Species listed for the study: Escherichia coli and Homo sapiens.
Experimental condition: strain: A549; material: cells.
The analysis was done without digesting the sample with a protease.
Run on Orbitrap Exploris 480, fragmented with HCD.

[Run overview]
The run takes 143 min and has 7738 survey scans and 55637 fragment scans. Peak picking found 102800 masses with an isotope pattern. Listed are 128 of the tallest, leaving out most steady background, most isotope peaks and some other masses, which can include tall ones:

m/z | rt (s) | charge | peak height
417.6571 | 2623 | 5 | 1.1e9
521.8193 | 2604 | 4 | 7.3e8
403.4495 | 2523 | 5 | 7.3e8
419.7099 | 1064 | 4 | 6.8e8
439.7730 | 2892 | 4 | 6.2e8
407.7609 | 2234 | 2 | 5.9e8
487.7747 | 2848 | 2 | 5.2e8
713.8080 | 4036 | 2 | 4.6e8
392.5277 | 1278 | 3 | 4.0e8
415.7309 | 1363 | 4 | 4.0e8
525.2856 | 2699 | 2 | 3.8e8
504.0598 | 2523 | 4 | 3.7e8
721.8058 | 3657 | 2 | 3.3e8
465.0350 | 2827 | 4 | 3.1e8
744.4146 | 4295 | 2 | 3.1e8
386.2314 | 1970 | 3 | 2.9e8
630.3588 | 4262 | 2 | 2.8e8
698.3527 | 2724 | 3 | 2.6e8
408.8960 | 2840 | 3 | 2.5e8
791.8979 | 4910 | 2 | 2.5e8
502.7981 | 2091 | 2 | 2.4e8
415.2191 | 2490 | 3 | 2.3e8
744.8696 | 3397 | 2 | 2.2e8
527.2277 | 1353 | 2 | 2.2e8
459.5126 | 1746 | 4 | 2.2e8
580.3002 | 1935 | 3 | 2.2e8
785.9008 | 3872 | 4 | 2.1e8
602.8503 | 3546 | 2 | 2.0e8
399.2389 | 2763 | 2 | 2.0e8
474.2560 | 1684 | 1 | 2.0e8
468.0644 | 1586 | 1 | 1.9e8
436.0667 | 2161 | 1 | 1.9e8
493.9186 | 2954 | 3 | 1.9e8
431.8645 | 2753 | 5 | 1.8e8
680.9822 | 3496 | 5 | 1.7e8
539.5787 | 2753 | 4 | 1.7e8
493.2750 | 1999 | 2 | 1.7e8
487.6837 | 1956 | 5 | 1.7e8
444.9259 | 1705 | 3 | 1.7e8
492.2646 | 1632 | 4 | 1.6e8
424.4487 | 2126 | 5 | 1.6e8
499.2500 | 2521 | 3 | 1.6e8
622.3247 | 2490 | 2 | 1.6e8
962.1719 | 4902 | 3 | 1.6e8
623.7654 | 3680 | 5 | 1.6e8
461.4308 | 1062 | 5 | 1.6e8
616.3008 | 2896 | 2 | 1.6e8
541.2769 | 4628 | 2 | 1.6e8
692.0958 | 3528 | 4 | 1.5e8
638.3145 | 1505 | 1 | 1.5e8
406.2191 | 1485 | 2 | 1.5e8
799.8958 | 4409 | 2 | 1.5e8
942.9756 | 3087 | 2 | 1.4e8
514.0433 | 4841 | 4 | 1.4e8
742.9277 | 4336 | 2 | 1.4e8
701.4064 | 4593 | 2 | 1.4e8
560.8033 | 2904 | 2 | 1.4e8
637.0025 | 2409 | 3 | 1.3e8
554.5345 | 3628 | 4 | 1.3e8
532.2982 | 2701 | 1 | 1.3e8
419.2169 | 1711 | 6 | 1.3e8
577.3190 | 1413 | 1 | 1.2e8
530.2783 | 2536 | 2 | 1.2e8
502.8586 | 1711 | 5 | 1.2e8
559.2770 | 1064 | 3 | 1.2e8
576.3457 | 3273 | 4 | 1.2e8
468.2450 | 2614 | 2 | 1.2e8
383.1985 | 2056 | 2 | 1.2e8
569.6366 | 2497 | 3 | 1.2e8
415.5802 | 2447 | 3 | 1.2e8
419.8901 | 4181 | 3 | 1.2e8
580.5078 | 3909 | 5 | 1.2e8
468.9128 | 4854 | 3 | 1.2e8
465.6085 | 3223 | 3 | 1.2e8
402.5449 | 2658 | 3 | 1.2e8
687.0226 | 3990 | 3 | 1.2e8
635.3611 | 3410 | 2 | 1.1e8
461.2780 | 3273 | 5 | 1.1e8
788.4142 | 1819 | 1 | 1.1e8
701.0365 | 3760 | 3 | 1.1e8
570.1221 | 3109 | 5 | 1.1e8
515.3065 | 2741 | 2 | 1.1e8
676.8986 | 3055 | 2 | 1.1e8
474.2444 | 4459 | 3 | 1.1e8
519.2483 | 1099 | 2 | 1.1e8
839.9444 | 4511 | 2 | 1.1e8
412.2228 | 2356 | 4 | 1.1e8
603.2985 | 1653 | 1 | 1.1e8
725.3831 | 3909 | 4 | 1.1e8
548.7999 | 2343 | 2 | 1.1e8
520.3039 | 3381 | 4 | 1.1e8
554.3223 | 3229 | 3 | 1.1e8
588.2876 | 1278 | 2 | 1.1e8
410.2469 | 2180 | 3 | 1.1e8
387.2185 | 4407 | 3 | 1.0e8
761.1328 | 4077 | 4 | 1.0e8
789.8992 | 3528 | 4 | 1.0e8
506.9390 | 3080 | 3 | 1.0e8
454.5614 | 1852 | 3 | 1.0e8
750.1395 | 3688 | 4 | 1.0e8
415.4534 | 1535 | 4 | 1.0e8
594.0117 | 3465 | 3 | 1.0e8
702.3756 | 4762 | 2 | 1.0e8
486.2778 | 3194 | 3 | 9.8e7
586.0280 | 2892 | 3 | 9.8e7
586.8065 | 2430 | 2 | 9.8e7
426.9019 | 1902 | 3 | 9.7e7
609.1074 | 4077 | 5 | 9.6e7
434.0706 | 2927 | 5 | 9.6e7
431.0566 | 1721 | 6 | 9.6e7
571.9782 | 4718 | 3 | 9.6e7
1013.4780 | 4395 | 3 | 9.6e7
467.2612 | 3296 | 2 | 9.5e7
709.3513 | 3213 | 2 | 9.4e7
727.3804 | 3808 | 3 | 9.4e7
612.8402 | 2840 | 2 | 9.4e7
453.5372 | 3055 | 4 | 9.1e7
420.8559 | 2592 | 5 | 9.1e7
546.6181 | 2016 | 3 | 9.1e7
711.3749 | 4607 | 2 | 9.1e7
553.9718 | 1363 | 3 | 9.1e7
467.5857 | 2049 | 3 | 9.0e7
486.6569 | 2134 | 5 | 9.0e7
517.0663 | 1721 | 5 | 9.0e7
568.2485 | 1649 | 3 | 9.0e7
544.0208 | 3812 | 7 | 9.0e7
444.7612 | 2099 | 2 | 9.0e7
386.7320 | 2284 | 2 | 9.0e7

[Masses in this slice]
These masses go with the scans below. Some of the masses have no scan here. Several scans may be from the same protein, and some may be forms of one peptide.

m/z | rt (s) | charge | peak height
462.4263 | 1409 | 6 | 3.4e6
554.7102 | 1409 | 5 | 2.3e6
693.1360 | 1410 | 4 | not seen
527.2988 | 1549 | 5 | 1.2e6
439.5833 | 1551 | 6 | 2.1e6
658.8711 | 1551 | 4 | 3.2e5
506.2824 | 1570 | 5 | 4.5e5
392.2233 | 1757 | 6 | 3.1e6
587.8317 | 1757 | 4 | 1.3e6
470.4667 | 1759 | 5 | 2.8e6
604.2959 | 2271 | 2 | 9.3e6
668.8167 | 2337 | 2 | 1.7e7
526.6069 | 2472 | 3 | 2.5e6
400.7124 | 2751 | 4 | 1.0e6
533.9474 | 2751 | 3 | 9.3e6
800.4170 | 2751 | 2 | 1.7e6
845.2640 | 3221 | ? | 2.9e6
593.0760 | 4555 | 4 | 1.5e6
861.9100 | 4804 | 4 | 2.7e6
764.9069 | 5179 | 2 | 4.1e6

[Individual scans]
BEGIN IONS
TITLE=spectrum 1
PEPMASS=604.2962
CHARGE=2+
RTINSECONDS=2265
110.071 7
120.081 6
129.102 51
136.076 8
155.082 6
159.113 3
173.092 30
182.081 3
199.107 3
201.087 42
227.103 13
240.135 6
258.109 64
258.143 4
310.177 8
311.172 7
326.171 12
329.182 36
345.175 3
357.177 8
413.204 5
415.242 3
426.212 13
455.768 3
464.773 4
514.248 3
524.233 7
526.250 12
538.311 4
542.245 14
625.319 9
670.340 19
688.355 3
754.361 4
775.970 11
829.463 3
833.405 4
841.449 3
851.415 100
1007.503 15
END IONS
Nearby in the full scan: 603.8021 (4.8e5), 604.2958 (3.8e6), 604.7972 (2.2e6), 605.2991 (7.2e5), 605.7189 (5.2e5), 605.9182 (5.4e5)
Peptide: AEGVPEVSEKY
Probability correct: 0.99
Source protein: Glutaredoxin-3 (GLRX3, O76003)
Ion assignments:
* 136.076 = imm(Y)
* 173.092 = a2
* 182.081 = y1
* 199.107 = internal PE-CO
* 201.087 = b2
* 227.103 = internal PE
* 240.135 = internal EK-H2O
* 258.109 = b3
* 258.143 = internal EK
* 310.177 = y2
* 326.171 = internal VPE
* 329.182 = a4
* 345.175 = internal SEK
* 357.177 = b4
* 413.204 = internal PEVS
* 426.212 = y7 2+
* 526.250 = y4
* 542.245 = internal PEVSE
* 625.319 = y5
* 670.340 = internal PEVSEK
* 754.361 = y6
* 833.405 = y7-H2O
* 851.415 = y7
* 1007.503 = y9

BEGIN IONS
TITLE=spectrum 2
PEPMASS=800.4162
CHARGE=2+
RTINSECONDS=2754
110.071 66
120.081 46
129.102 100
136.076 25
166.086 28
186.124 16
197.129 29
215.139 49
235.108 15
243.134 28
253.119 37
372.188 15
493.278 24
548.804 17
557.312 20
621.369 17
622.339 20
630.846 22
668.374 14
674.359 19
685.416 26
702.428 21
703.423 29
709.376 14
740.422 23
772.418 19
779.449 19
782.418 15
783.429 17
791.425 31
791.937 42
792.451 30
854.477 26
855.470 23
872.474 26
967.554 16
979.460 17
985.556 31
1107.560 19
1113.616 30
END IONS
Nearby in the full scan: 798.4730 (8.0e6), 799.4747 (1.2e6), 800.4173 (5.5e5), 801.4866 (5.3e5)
Peptide: EILHKHNIQFSSF
Probability correct: 0.99
Source protein: Glutaredoxin-3 (GLRX3, O76003)
Ion assignments:
* 110.071 = imm(H)
* 120.081 = imm(F)
* 166.086 = y1
* 215.139 = a2
* 235.108 = y2-H2O
* 243.134 = b2
* 253.119 = y2
* 493.278 = b4
* 548.804 = b9-NH3 2+
* 557.312 = b9 2+
* 621.369 = b5
* 622.339 = b10-NH3 2+
* 630.846 = b10 2+
* 674.359 = b11 2+
* 740.422 = b6-H2O
* 872.474 = b7
* 967.554 = b8-H2O
* 979.460 = y8
* 985.556 = b8
* 1107.560 = y9
* 1113.616 = b9

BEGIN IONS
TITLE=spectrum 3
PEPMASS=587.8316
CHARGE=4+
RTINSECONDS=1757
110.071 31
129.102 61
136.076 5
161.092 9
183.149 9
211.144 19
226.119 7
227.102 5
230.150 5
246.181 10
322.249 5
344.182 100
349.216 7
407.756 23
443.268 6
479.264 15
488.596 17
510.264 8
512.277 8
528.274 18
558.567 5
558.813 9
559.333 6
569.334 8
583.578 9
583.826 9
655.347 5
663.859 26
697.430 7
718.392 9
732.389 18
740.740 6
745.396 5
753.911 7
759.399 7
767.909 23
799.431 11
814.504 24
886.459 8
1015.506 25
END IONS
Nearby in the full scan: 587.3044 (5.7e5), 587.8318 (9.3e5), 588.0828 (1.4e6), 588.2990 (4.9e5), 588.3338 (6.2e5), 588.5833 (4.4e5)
Peptide: KNSQKIDRLDGAHAPELTKKV
Probability correct: 0.90
Source protein: Glutaredoxin-3 (GLRX3, O76003)
Ion assignments:
* 110.071 = imm(H)
* 226.119 = b2-NH3
* 246.181 = y2
* 344.182 = internal ELT
* 407.756 = y7 2+
* 488.596 = b13 3+
* 512.277 = b14 3+
* 569.334 = internal PELTK
* 583.578 = parent-NH3 4+
* 583.826 = parent-NH3 4+ M+1
* 655.347 = b12-NH3 2+
* 663.859 = b12 2+
* 697.430 = internal PELTKK
* 732.389 = b13 2+
* 740.740 = y20 3+
* 759.399 = b14-NH3 2+
* 767.909 = b14 2+
* 814.504 = y7

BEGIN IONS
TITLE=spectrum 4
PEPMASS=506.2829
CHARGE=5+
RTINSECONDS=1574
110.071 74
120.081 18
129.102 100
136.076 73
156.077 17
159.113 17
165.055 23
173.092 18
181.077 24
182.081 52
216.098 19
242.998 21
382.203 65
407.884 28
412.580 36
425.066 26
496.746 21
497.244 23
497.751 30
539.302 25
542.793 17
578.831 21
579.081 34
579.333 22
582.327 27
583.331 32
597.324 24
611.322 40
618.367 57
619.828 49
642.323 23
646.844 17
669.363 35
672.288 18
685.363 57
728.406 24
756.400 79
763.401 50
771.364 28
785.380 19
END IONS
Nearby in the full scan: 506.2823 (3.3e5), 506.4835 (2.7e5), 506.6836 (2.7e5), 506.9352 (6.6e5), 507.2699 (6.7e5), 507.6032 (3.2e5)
Peptide: SQKIDRLDGAHAPELTKKVQRH
Probability correct: 0.90
Source protein: Glutaredoxin-3 (GLRX3, O76003)
Ion assignments:
* 110.071 = imm(H)
* 156.077 = y1
* 216.098 = b2
* 407.884 = b11 3+
* 412.580 = y10 3+
* 539.302 = y4
* 542.793 = b10 2+
* 611.322 = b11 2+
* 618.367 = y10 2+
* 646.844 = b12 2+
* 728.406 = b6

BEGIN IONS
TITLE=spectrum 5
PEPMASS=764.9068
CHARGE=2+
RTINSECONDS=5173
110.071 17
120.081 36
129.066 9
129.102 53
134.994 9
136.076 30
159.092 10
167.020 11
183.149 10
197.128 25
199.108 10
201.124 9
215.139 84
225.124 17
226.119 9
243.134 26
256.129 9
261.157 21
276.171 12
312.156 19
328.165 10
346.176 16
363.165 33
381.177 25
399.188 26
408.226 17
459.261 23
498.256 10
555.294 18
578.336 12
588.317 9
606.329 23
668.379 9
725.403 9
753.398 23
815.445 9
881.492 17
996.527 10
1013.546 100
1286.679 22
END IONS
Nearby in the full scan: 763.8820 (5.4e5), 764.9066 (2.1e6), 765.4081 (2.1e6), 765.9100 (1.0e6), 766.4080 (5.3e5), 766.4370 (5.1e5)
Peptide: EISSVPTFLFFKN
Probability correct: 0.99
Source protein: Glutaredoxin-3 (GLRX3, O76003)
Ion assignments:
* 120.081 = imm(F)
* 197.128 = internal VP
* 199.108 = internal PT
* 201.124 = internal IS
* 215.139 = a2
* 225.124 = b2-H2O
* 243.134 = b2
* 261.157 = y2
* 276.171 = internal FK
* 312.156 = b3-H2O
* 328.165 = internal PTF-H2O
* 346.176 = internal PTF
* 399.188 = b4-H2O
* 408.226 = y3
* 459.261 = internal PTFL
* 498.256 = b5-H2O
* 555.294 = y4
* 606.329 = internal PTFLF
* 668.379 = y5
* 753.398 = internal PTFLFF
* 815.445 = y6
* 996.527 = y8-NH3
* 1013.546 = y8
* 1286.679 = y11

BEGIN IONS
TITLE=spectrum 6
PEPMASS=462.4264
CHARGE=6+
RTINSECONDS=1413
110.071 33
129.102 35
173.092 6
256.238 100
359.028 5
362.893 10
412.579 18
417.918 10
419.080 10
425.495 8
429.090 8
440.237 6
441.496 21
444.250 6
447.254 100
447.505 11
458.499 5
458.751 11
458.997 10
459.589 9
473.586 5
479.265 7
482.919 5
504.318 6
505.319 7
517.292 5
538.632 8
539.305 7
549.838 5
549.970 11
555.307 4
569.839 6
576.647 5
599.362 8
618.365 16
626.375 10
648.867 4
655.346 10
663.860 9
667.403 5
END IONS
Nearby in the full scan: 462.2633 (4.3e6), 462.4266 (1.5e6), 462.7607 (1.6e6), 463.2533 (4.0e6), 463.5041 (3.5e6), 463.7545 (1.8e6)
Relative to scan 4, this peptide measures about 242.14 Da heavier. Recurring here: scan 4's y4, y10 2+ and y10 3+. Shifted by that mass, divided by the ion's charge: scan 4's b10 2+ to 663.860 (b12 2+ here).
Peptide: KNSQKIDRLDGAHAPELTKKVQRH
Probability correct: 0.90
Source protein: Glutaredoxin-3 (GLRX3, O76003)
Ion assignments:
* 110.071 = imm(H)
* 412.579 = y10 3+
* 440.237 = y3
* 459.589 = parent-NH3 6+
* 505.319 = y8 2+
* 539.305 = y4
* 569.839 = y9 2+
* 618.365 = y10 2+
* 655.346 = b12-NH3 2+
* 663.860 = b12 2+
* 667.403 = y5

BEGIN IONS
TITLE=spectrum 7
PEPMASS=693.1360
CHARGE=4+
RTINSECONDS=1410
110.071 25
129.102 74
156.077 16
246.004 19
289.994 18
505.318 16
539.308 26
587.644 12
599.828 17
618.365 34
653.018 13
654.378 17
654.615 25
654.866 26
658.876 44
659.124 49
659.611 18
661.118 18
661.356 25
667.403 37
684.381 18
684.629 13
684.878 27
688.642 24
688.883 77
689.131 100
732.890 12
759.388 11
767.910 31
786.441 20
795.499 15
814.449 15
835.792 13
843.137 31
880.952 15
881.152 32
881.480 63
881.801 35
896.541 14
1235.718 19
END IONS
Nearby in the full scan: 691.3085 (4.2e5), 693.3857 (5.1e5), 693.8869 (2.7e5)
Same neutral mass as scan 6, in a different charge state and at about the same time. Shared peaks include that scan's y4, y5, y8 2+ and y10 2+.
Peptide: KNSQKIDRLDGAHAPELTKKVQRH
Probability correct: 0.90
Source protein: Glutaredoxin-3 (GLRX3, O76003)
Ion assignments:
* 110.071 = imm(H)
* 156.077 = y1
* 505.318 = y8 2+
* 539.308 = y4
* 587.644 = b16 3+
* 599.828 = b10 2+
* 618.365 = y10 2+
* 654.866 = b12-H2O 2+
* 661.118 = y23 4+
* 667.403 = y5
* 688.642 = parent-H2O 4+
* 688.883 = parent-NH3 4+
* 689.131 = parent-NH3 4+ M+1
* 759.388 = b14-NH3 2+
* 767.910 = b14 2+
* 786.441 = y14 2+
* 795.499 = y6
* 814.449 = b7
* 843.137 = y22 3+
* 880.952 = b16 2+
* 881.152 = y23 3+
* 881.480 = y23 3+ M+1
* 896.541 = y7
* 1235.718 = y10

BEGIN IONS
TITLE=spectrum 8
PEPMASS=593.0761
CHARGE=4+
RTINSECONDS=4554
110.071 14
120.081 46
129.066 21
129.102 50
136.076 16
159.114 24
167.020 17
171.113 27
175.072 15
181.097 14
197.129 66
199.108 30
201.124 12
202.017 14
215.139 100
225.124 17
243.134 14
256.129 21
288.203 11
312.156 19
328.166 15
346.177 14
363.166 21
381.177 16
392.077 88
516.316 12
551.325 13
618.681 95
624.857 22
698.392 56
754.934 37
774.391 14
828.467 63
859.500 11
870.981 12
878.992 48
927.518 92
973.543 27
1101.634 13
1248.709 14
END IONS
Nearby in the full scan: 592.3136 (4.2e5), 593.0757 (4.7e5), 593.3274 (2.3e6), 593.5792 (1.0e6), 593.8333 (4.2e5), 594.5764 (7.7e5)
Against scan 5, this peptide measures about 840.48 Da heavier. Recurring here: that scan's b2. Shifted by that mass: scan 5's y2 to 1101.634 (y9 here), y3 to 1248.709 (y10 here).
Peptide: EISSVPTFLFFKNSQKIDRL
Probability correct: 0.99
Source protein: Glutaredoxin-3 (GLRX3, O76003)
Ion assignments:
* 120.081 = imm(F)
* 171.113 = internal PT-CO
* 175.072 = internal SS
* 181.097 = internal PT-H2O
* 197.129 = internal VP
* 199.108 = internal PT
* 201.124 = internal IS
* 215.139 = a2
* 225.124 = b2-H2O
* 243.134 = b2
* 288.203 = y2
* 312.156 = b3-H2O
* 328.166 = internal PTF-H2O
* 346.177 = internal PTF
* 516.316 = y4
* 551.325 = y9 2+
* 618.681 = y15 3+
* 624.857 = y10 2+
* 698.392 = y11 2+
* 754.934 = y12 2+
* 828.467 = y13 2+
* 859.500 = y7
* 878.992 = y14 2+
* 927.518 = y15 2+
* 973.543 = y8
* 1101.634 = y9
* 1248.709 = y10

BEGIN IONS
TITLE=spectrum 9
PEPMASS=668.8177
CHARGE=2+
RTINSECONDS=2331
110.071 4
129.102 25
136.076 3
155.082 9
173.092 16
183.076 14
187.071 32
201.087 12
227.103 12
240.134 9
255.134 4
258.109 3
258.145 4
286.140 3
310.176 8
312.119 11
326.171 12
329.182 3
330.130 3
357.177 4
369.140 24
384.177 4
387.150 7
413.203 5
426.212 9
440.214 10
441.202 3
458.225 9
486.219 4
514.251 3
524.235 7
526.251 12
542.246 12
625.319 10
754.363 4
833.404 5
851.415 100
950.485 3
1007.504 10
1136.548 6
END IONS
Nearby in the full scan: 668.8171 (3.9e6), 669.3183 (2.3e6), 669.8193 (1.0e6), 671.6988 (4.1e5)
Against scan 1, the neutral mass is about 129.04 Da heavier. The peaks in common include that scan's y2, y4, y5, y6, y7, y7 2+ and y9. Moved by the same mass: scan 1's b2 to 330.130 (b3 here), b3 to 387.150 (b4 here), b4 to 486.219 (b5 here).
Peptide: EAEGVPEVSEKY
Probability correct: 0.99
Source protein: Glutaredoxin-3 (GLRX3, O76003)
Ion assignments:
* 136.076 = imm(Y)
* 173.092 = a2
* 183.076 = b2-H2O
* 187.071 = internal EG
* 201.087 = b2
* 227.103 = internal PE
* 240.134 = internal EK-H2O
* 258.109 = internal AEG
* 258.145 = internal EK
* 286.140 = internal EGV
* 310.176 = y2
* 312.119 = b3-H2O
* 326.171 = internal VPE
* 330.130 = b3
* 357.177 = internal AEGV
* 369.140 = b4-H2O
* 387.150 = b4
* 413.203 = internal PEVS
* 426.212 = y7 2+
* 458.225 = a5
* 486.219 = b5
* 526.251 = y4
* 542.246 = internal PEVSE
* 625.319 = y5
* 754.363 = y6
* 833.404 = y7-H2O
* 851.415 = y7
* 950.485 = y8
* 1007.504 = y9
* 1136.548 = y10

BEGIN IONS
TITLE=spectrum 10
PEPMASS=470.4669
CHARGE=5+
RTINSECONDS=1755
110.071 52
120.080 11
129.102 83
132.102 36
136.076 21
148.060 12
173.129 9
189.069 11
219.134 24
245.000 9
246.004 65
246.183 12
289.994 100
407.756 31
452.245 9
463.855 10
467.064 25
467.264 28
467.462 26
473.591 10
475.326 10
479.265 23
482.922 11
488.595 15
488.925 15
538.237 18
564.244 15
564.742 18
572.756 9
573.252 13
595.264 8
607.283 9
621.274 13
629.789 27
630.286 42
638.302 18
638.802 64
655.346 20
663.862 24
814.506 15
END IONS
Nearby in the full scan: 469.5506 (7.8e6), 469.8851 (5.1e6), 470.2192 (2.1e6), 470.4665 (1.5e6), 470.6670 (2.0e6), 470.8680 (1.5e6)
Same neutral mass as scan 3, at another charge and at about the same time. Shared peaks include that scan's b12 2+, b13 3+, y2, y7 and y7 2+.
Peptide: KNSQKIDRLDGAHAPELTKKV
Probability correct: 0.90
Source protein: Glutaredoxin-3 (GLRX3, O76003)
Ion assignments:
* 110.071 = imm(H)
* 246.183 = y2
* 407.756 = y7 2+
* 467.064 = parent-NH3 5+
* 467.264 = parent-NH3 5+ M+1
* 467.462 = parent-NH3 5+ M+2
* 475.326 = y4
* 488.595 = b13 3+
* 488.925 = b13 3+ M+1
* 655.346 = b12-NH3 2+
* 663.862 = b12 2+
* 814.506 = y7

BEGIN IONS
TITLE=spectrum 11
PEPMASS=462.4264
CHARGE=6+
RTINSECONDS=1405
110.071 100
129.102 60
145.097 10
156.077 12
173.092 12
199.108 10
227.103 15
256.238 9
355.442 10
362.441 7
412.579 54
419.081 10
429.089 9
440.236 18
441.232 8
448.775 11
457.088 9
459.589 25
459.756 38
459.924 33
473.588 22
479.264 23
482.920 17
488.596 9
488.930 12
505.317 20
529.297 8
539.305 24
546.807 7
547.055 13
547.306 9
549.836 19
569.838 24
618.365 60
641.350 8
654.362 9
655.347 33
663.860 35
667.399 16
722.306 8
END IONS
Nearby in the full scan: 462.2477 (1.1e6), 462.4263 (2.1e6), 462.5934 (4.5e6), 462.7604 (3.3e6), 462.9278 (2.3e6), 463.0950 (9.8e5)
The same precursor as scan 6 and at about the same time. The peaks in common include scan 6's b12 2+, y3, y4, y5, y8 2+, y9 2+, y10 2+ and y10 3+.
Peptide: KNSQKIDRLDGAHAPELTKKVQRH
Probability correct: 0.90
Source protein: Glutaredoxin-3 (GLRX3, O76003)
Ion assignments:
* 110.071 = imm(H)
* 156.077 = y1
* 199.108 = internal PE-CO
* 227.103 = internal PE
* 412.579 = y10 3+
* 440.236 = y3
* 441.232 = internal PELT
* 448.775 = y7 2+
* 459.589 = parent-NH3 6+
* 459.756 = parent-NH3 6+ M+1
* 459.924 = parent-NH3 6+ M+2
* 488.596 = b13 3+
* 488.930 = b13 3+ M+1
* 505.317 = y8 2+
* 539.305 = y4
* 569.838 = y9 2+
* 618.365 = y10 2+
* 655.347 = b12-NH3 2+
* 663.860 = b12 2+
* 667.399 = y5

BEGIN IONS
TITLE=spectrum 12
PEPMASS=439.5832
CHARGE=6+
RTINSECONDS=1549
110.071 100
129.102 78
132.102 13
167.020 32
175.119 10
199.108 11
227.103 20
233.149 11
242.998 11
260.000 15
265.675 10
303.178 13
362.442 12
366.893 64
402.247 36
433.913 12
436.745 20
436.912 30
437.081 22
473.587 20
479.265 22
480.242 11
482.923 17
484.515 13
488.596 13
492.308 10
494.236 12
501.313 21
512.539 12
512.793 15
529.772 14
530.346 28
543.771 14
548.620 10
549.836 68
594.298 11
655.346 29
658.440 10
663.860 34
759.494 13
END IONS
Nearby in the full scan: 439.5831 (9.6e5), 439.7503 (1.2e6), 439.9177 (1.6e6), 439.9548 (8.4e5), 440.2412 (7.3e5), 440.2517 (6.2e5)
Relative to scan 6, the neutral mass is about 137.06 Da lighter. Shared peaks include that scan's b12 2+. Shifted by that mass, divided by the ion's charge: scan 6's y3 to 303.178 (y2 here), y4 to 402.247 (y3 here), y5 to 530.346 (y4 here), y9 2+ to 501.313 (y8 2+ here), y10 2+ to 549.836 (y9 2+ here).
Peptide: KNSQKIDRLDGAHAPELTKKVQR
Probability correct: 0.90
Source protein: Glutaredoxin-3 (GLRX3, O76003)
Ion assignments:
* 110.071 = imm(H)
* 175.119 = y1
* 199.108 = internal PE-CO
* 227.103 = internal PE
* 265.675 = y4 2+
* 303.178 = y2
* 366.893 = y9 3+
* 402.247 = y3
* 436.745 = parent-NH3 6+
* 436.912 = parent-NH3 6+ M+1
* 437.081 = parent-NH3 6+ M+2
* 488.596 = b13 3+
* 492.308 = y8-H2O 2+
* 501.313 = y8 2+
* 530.346 = y4
* 549.836 = y9 2+
* 655.346 = b12-NH3 2+
* 658.440 = y5
* 663.860 = b12 2+

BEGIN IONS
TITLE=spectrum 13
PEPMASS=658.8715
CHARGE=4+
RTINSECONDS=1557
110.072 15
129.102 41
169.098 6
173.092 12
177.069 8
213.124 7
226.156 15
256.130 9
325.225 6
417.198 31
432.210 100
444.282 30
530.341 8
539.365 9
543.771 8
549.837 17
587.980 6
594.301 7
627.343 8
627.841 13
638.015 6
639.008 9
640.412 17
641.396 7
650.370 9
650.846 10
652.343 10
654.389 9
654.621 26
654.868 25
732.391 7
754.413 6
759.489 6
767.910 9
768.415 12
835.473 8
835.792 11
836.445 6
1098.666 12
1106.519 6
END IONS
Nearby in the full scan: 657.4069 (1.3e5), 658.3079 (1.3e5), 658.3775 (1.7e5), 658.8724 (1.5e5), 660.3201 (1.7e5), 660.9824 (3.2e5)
Relative to scan 7, the neutral mass is about 137.06 Da lighter. The peaks in common include scan 7's b14 2+. Moved by the same mass, divided by the ion's charge: that scan's y5 to 530.341 (y4 here), y7 to 759.489 (y6 here), y10 to 1098.666 (y9 here), y10 2+ to 549.837 (y9 2+ here).
Peptide: KNSQKIDRLDGAHAPELTKKVQR
Probability correct: 0.60
Source protein: Glutaredoxin-3 (GLRX3, O76003), if the peptide is right
Ion assignments:
* 110.072 = imm(H)
* 530.341 = y4
* 549.837 = y9 2+
* 654.621 = parent-NH3 4+
* 654.868 = parent-NH3 4+ M+1
* 732.391 = b13 2+
* 759.489 = y6
* 767.910 = b14 2+
* 768.415 = b14 2+ M+1
* 1098.666 = y9

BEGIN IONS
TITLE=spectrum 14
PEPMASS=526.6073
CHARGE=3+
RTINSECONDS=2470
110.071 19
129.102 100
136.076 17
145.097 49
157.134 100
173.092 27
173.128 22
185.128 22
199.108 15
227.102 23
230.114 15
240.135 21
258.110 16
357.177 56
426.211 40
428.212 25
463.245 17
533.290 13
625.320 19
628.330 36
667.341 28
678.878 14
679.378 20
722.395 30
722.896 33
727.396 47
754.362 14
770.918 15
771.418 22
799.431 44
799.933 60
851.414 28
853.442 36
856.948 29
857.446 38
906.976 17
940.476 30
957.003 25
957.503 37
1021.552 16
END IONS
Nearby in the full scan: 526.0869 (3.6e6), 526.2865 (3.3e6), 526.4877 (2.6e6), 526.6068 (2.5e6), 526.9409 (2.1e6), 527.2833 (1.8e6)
Relative to scan 9, this peptide measures about 241.18 Da heavier. Shared peaks include scan 9's y5, y6, y7 and y7 2+. Moved by the same mass: scan 9's b4 to 628.330 (b6 here), b5 to 727.396 (b7 here).
Peptide: KLEAEGVPEVSEKY
Probability correct: 0.90
Source protein: Glutaredoxin-3 (GLRX3, O76003)
Ion assignments:
* 136.076 = imm(Y)
* 426.211 = y7 2+
* 625.320 = y5
* 628.330 = b6
* 727.396 = b7
* 754.362 = y6
* 851.414 = y7

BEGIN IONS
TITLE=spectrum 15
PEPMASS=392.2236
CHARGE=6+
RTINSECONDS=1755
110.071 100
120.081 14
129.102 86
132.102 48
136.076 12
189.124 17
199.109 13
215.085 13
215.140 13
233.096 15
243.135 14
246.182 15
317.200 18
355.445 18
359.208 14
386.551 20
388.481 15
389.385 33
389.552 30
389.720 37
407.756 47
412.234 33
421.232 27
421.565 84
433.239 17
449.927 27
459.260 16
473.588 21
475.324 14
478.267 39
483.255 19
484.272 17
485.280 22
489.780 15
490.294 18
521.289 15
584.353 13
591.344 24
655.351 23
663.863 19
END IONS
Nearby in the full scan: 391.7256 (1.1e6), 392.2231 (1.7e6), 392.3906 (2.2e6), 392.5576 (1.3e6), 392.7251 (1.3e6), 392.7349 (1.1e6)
Same neutral mass as scan 10, at another charge and at about the same time. Recurring here: that scan's b12 2+, y2, y4 and y7 2+.
Peptide: KNSQKIDRLDGAHAPELTKKV
Probability correct: 0.60
Source protein: Glutaredoxin-3 (GLRX3, O76003), if the peptide is right
Ion assignments:
* 110.071 = imm(H)
* 246.182 = y2
* 389.385 = parent-NH3 6+
* 389.552 = parent-NH3 6+ M+1
* 389.720 = parent-NH3 6+ M+2
* 407.756 = y7 2+
* 475.324 = y4
* 655.351 = b12-NH3 2+
* 663.863 = b12 2+

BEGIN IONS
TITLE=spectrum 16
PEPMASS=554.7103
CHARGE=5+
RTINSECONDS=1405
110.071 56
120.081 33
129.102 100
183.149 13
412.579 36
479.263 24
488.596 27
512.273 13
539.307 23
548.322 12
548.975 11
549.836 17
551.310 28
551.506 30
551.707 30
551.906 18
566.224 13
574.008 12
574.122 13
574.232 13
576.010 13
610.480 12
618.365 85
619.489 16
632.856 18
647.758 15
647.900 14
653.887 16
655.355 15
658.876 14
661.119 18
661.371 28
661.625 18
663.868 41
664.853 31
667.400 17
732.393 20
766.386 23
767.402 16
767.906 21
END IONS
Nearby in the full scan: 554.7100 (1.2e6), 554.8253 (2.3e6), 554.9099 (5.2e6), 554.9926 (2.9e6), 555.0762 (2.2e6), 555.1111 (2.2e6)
The same neutral mass as scan 7, at another charge and at about the same time. Shared peaks include scan 7's b14 2+, y4, y5 and y10 2+.
Peptide: KNSQKIDRLDGAHAPELTKKVQRH
Probability correct: 0.60
Source protein: Glutaredoxin-3 (GLRX3, O76003), if the peptide is right
Ion assignments:
* 110.071 = imm(H)
* 412.579 = y10 3+
* 488.596 = b13 3+
* 512.273 = b14 3+
* 539.307 = y4
* 551.310 = parent-NH3 5+
* 551.506 = parent-NH3 5+ M+1
* 551.707 = parent-NH3 5+ M+2
* 551.906 = parent-NH3 5+ M+3
* 618.365 = y10 2+
* 653.887 = y11 2+
* 655.355 = b12-NH3 2+
* 663.868 = b12 2+
* 667.400 = y5
* 732.393 = b13 2+
* 767.906 = b14 2+

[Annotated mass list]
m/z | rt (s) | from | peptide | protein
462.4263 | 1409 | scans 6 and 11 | KNSQKIDRLDGAHAPELTKKVQRH | GLRX3
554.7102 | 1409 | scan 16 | KNSQKIDRLDGAHAPELTKKVQRH (uncertain) | GLRX3, if the peptide is right
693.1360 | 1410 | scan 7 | KNSQKIDRLDGAHAPELTKKVQRH | GLRX3
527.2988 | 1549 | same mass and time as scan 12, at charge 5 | KNSQKIDRLDGAHAPELTKKVQR | GLRX3
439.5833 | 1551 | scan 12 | KNSQKIDRLDGAHAPELTKKVQR | GLRX3
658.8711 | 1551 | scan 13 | KNSQKIDRLDGAHAPELTKKVQR (uncertain) | GLRX3, if the peptide is right
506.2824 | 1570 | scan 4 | SQKIDRLDGAHAPELTKKVQRH | GLRX3
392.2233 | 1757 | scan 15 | KNSQKIDRLDGAHAPELTKKV (uncertain) | GLRX3, if the peptide is right
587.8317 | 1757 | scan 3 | KNSQKIDRLDGAHAPELTKKV | GLRX3
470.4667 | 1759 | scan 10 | KNSQKIDRLDGAHAPELTKKV | GLRX3
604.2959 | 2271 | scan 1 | AEGVPEVSEKY | GLRX3
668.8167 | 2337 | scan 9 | EAEGVPEVSEKY | GLRX3
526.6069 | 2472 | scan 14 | KLEAEGVPEVSEKY | GLRX3
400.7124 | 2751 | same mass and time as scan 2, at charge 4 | EILHKHNIQFSSF | GLRX3
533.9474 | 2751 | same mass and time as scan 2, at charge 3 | EILHKHNIQFSSF | GLRX3
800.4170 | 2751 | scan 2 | EILHKHNIQFSSF | GLRX3
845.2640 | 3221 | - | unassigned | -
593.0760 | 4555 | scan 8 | EISSVPTFLFFKNSQKIDRL | GLRX3
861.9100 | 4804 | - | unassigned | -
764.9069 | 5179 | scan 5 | EISSVPTFLFFKN | GLRX3

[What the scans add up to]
- Scans 1, 2, 3, 4, 5, 6, 7, 8, 9, 10, 11, 12 and 14: 10 peptides of Glutaredoxin-3 (GLRX3, O76003). These scans cover residues 67-115 and 167-179 of its 335 residues. Scans 13, 15 and 16 may belong here too.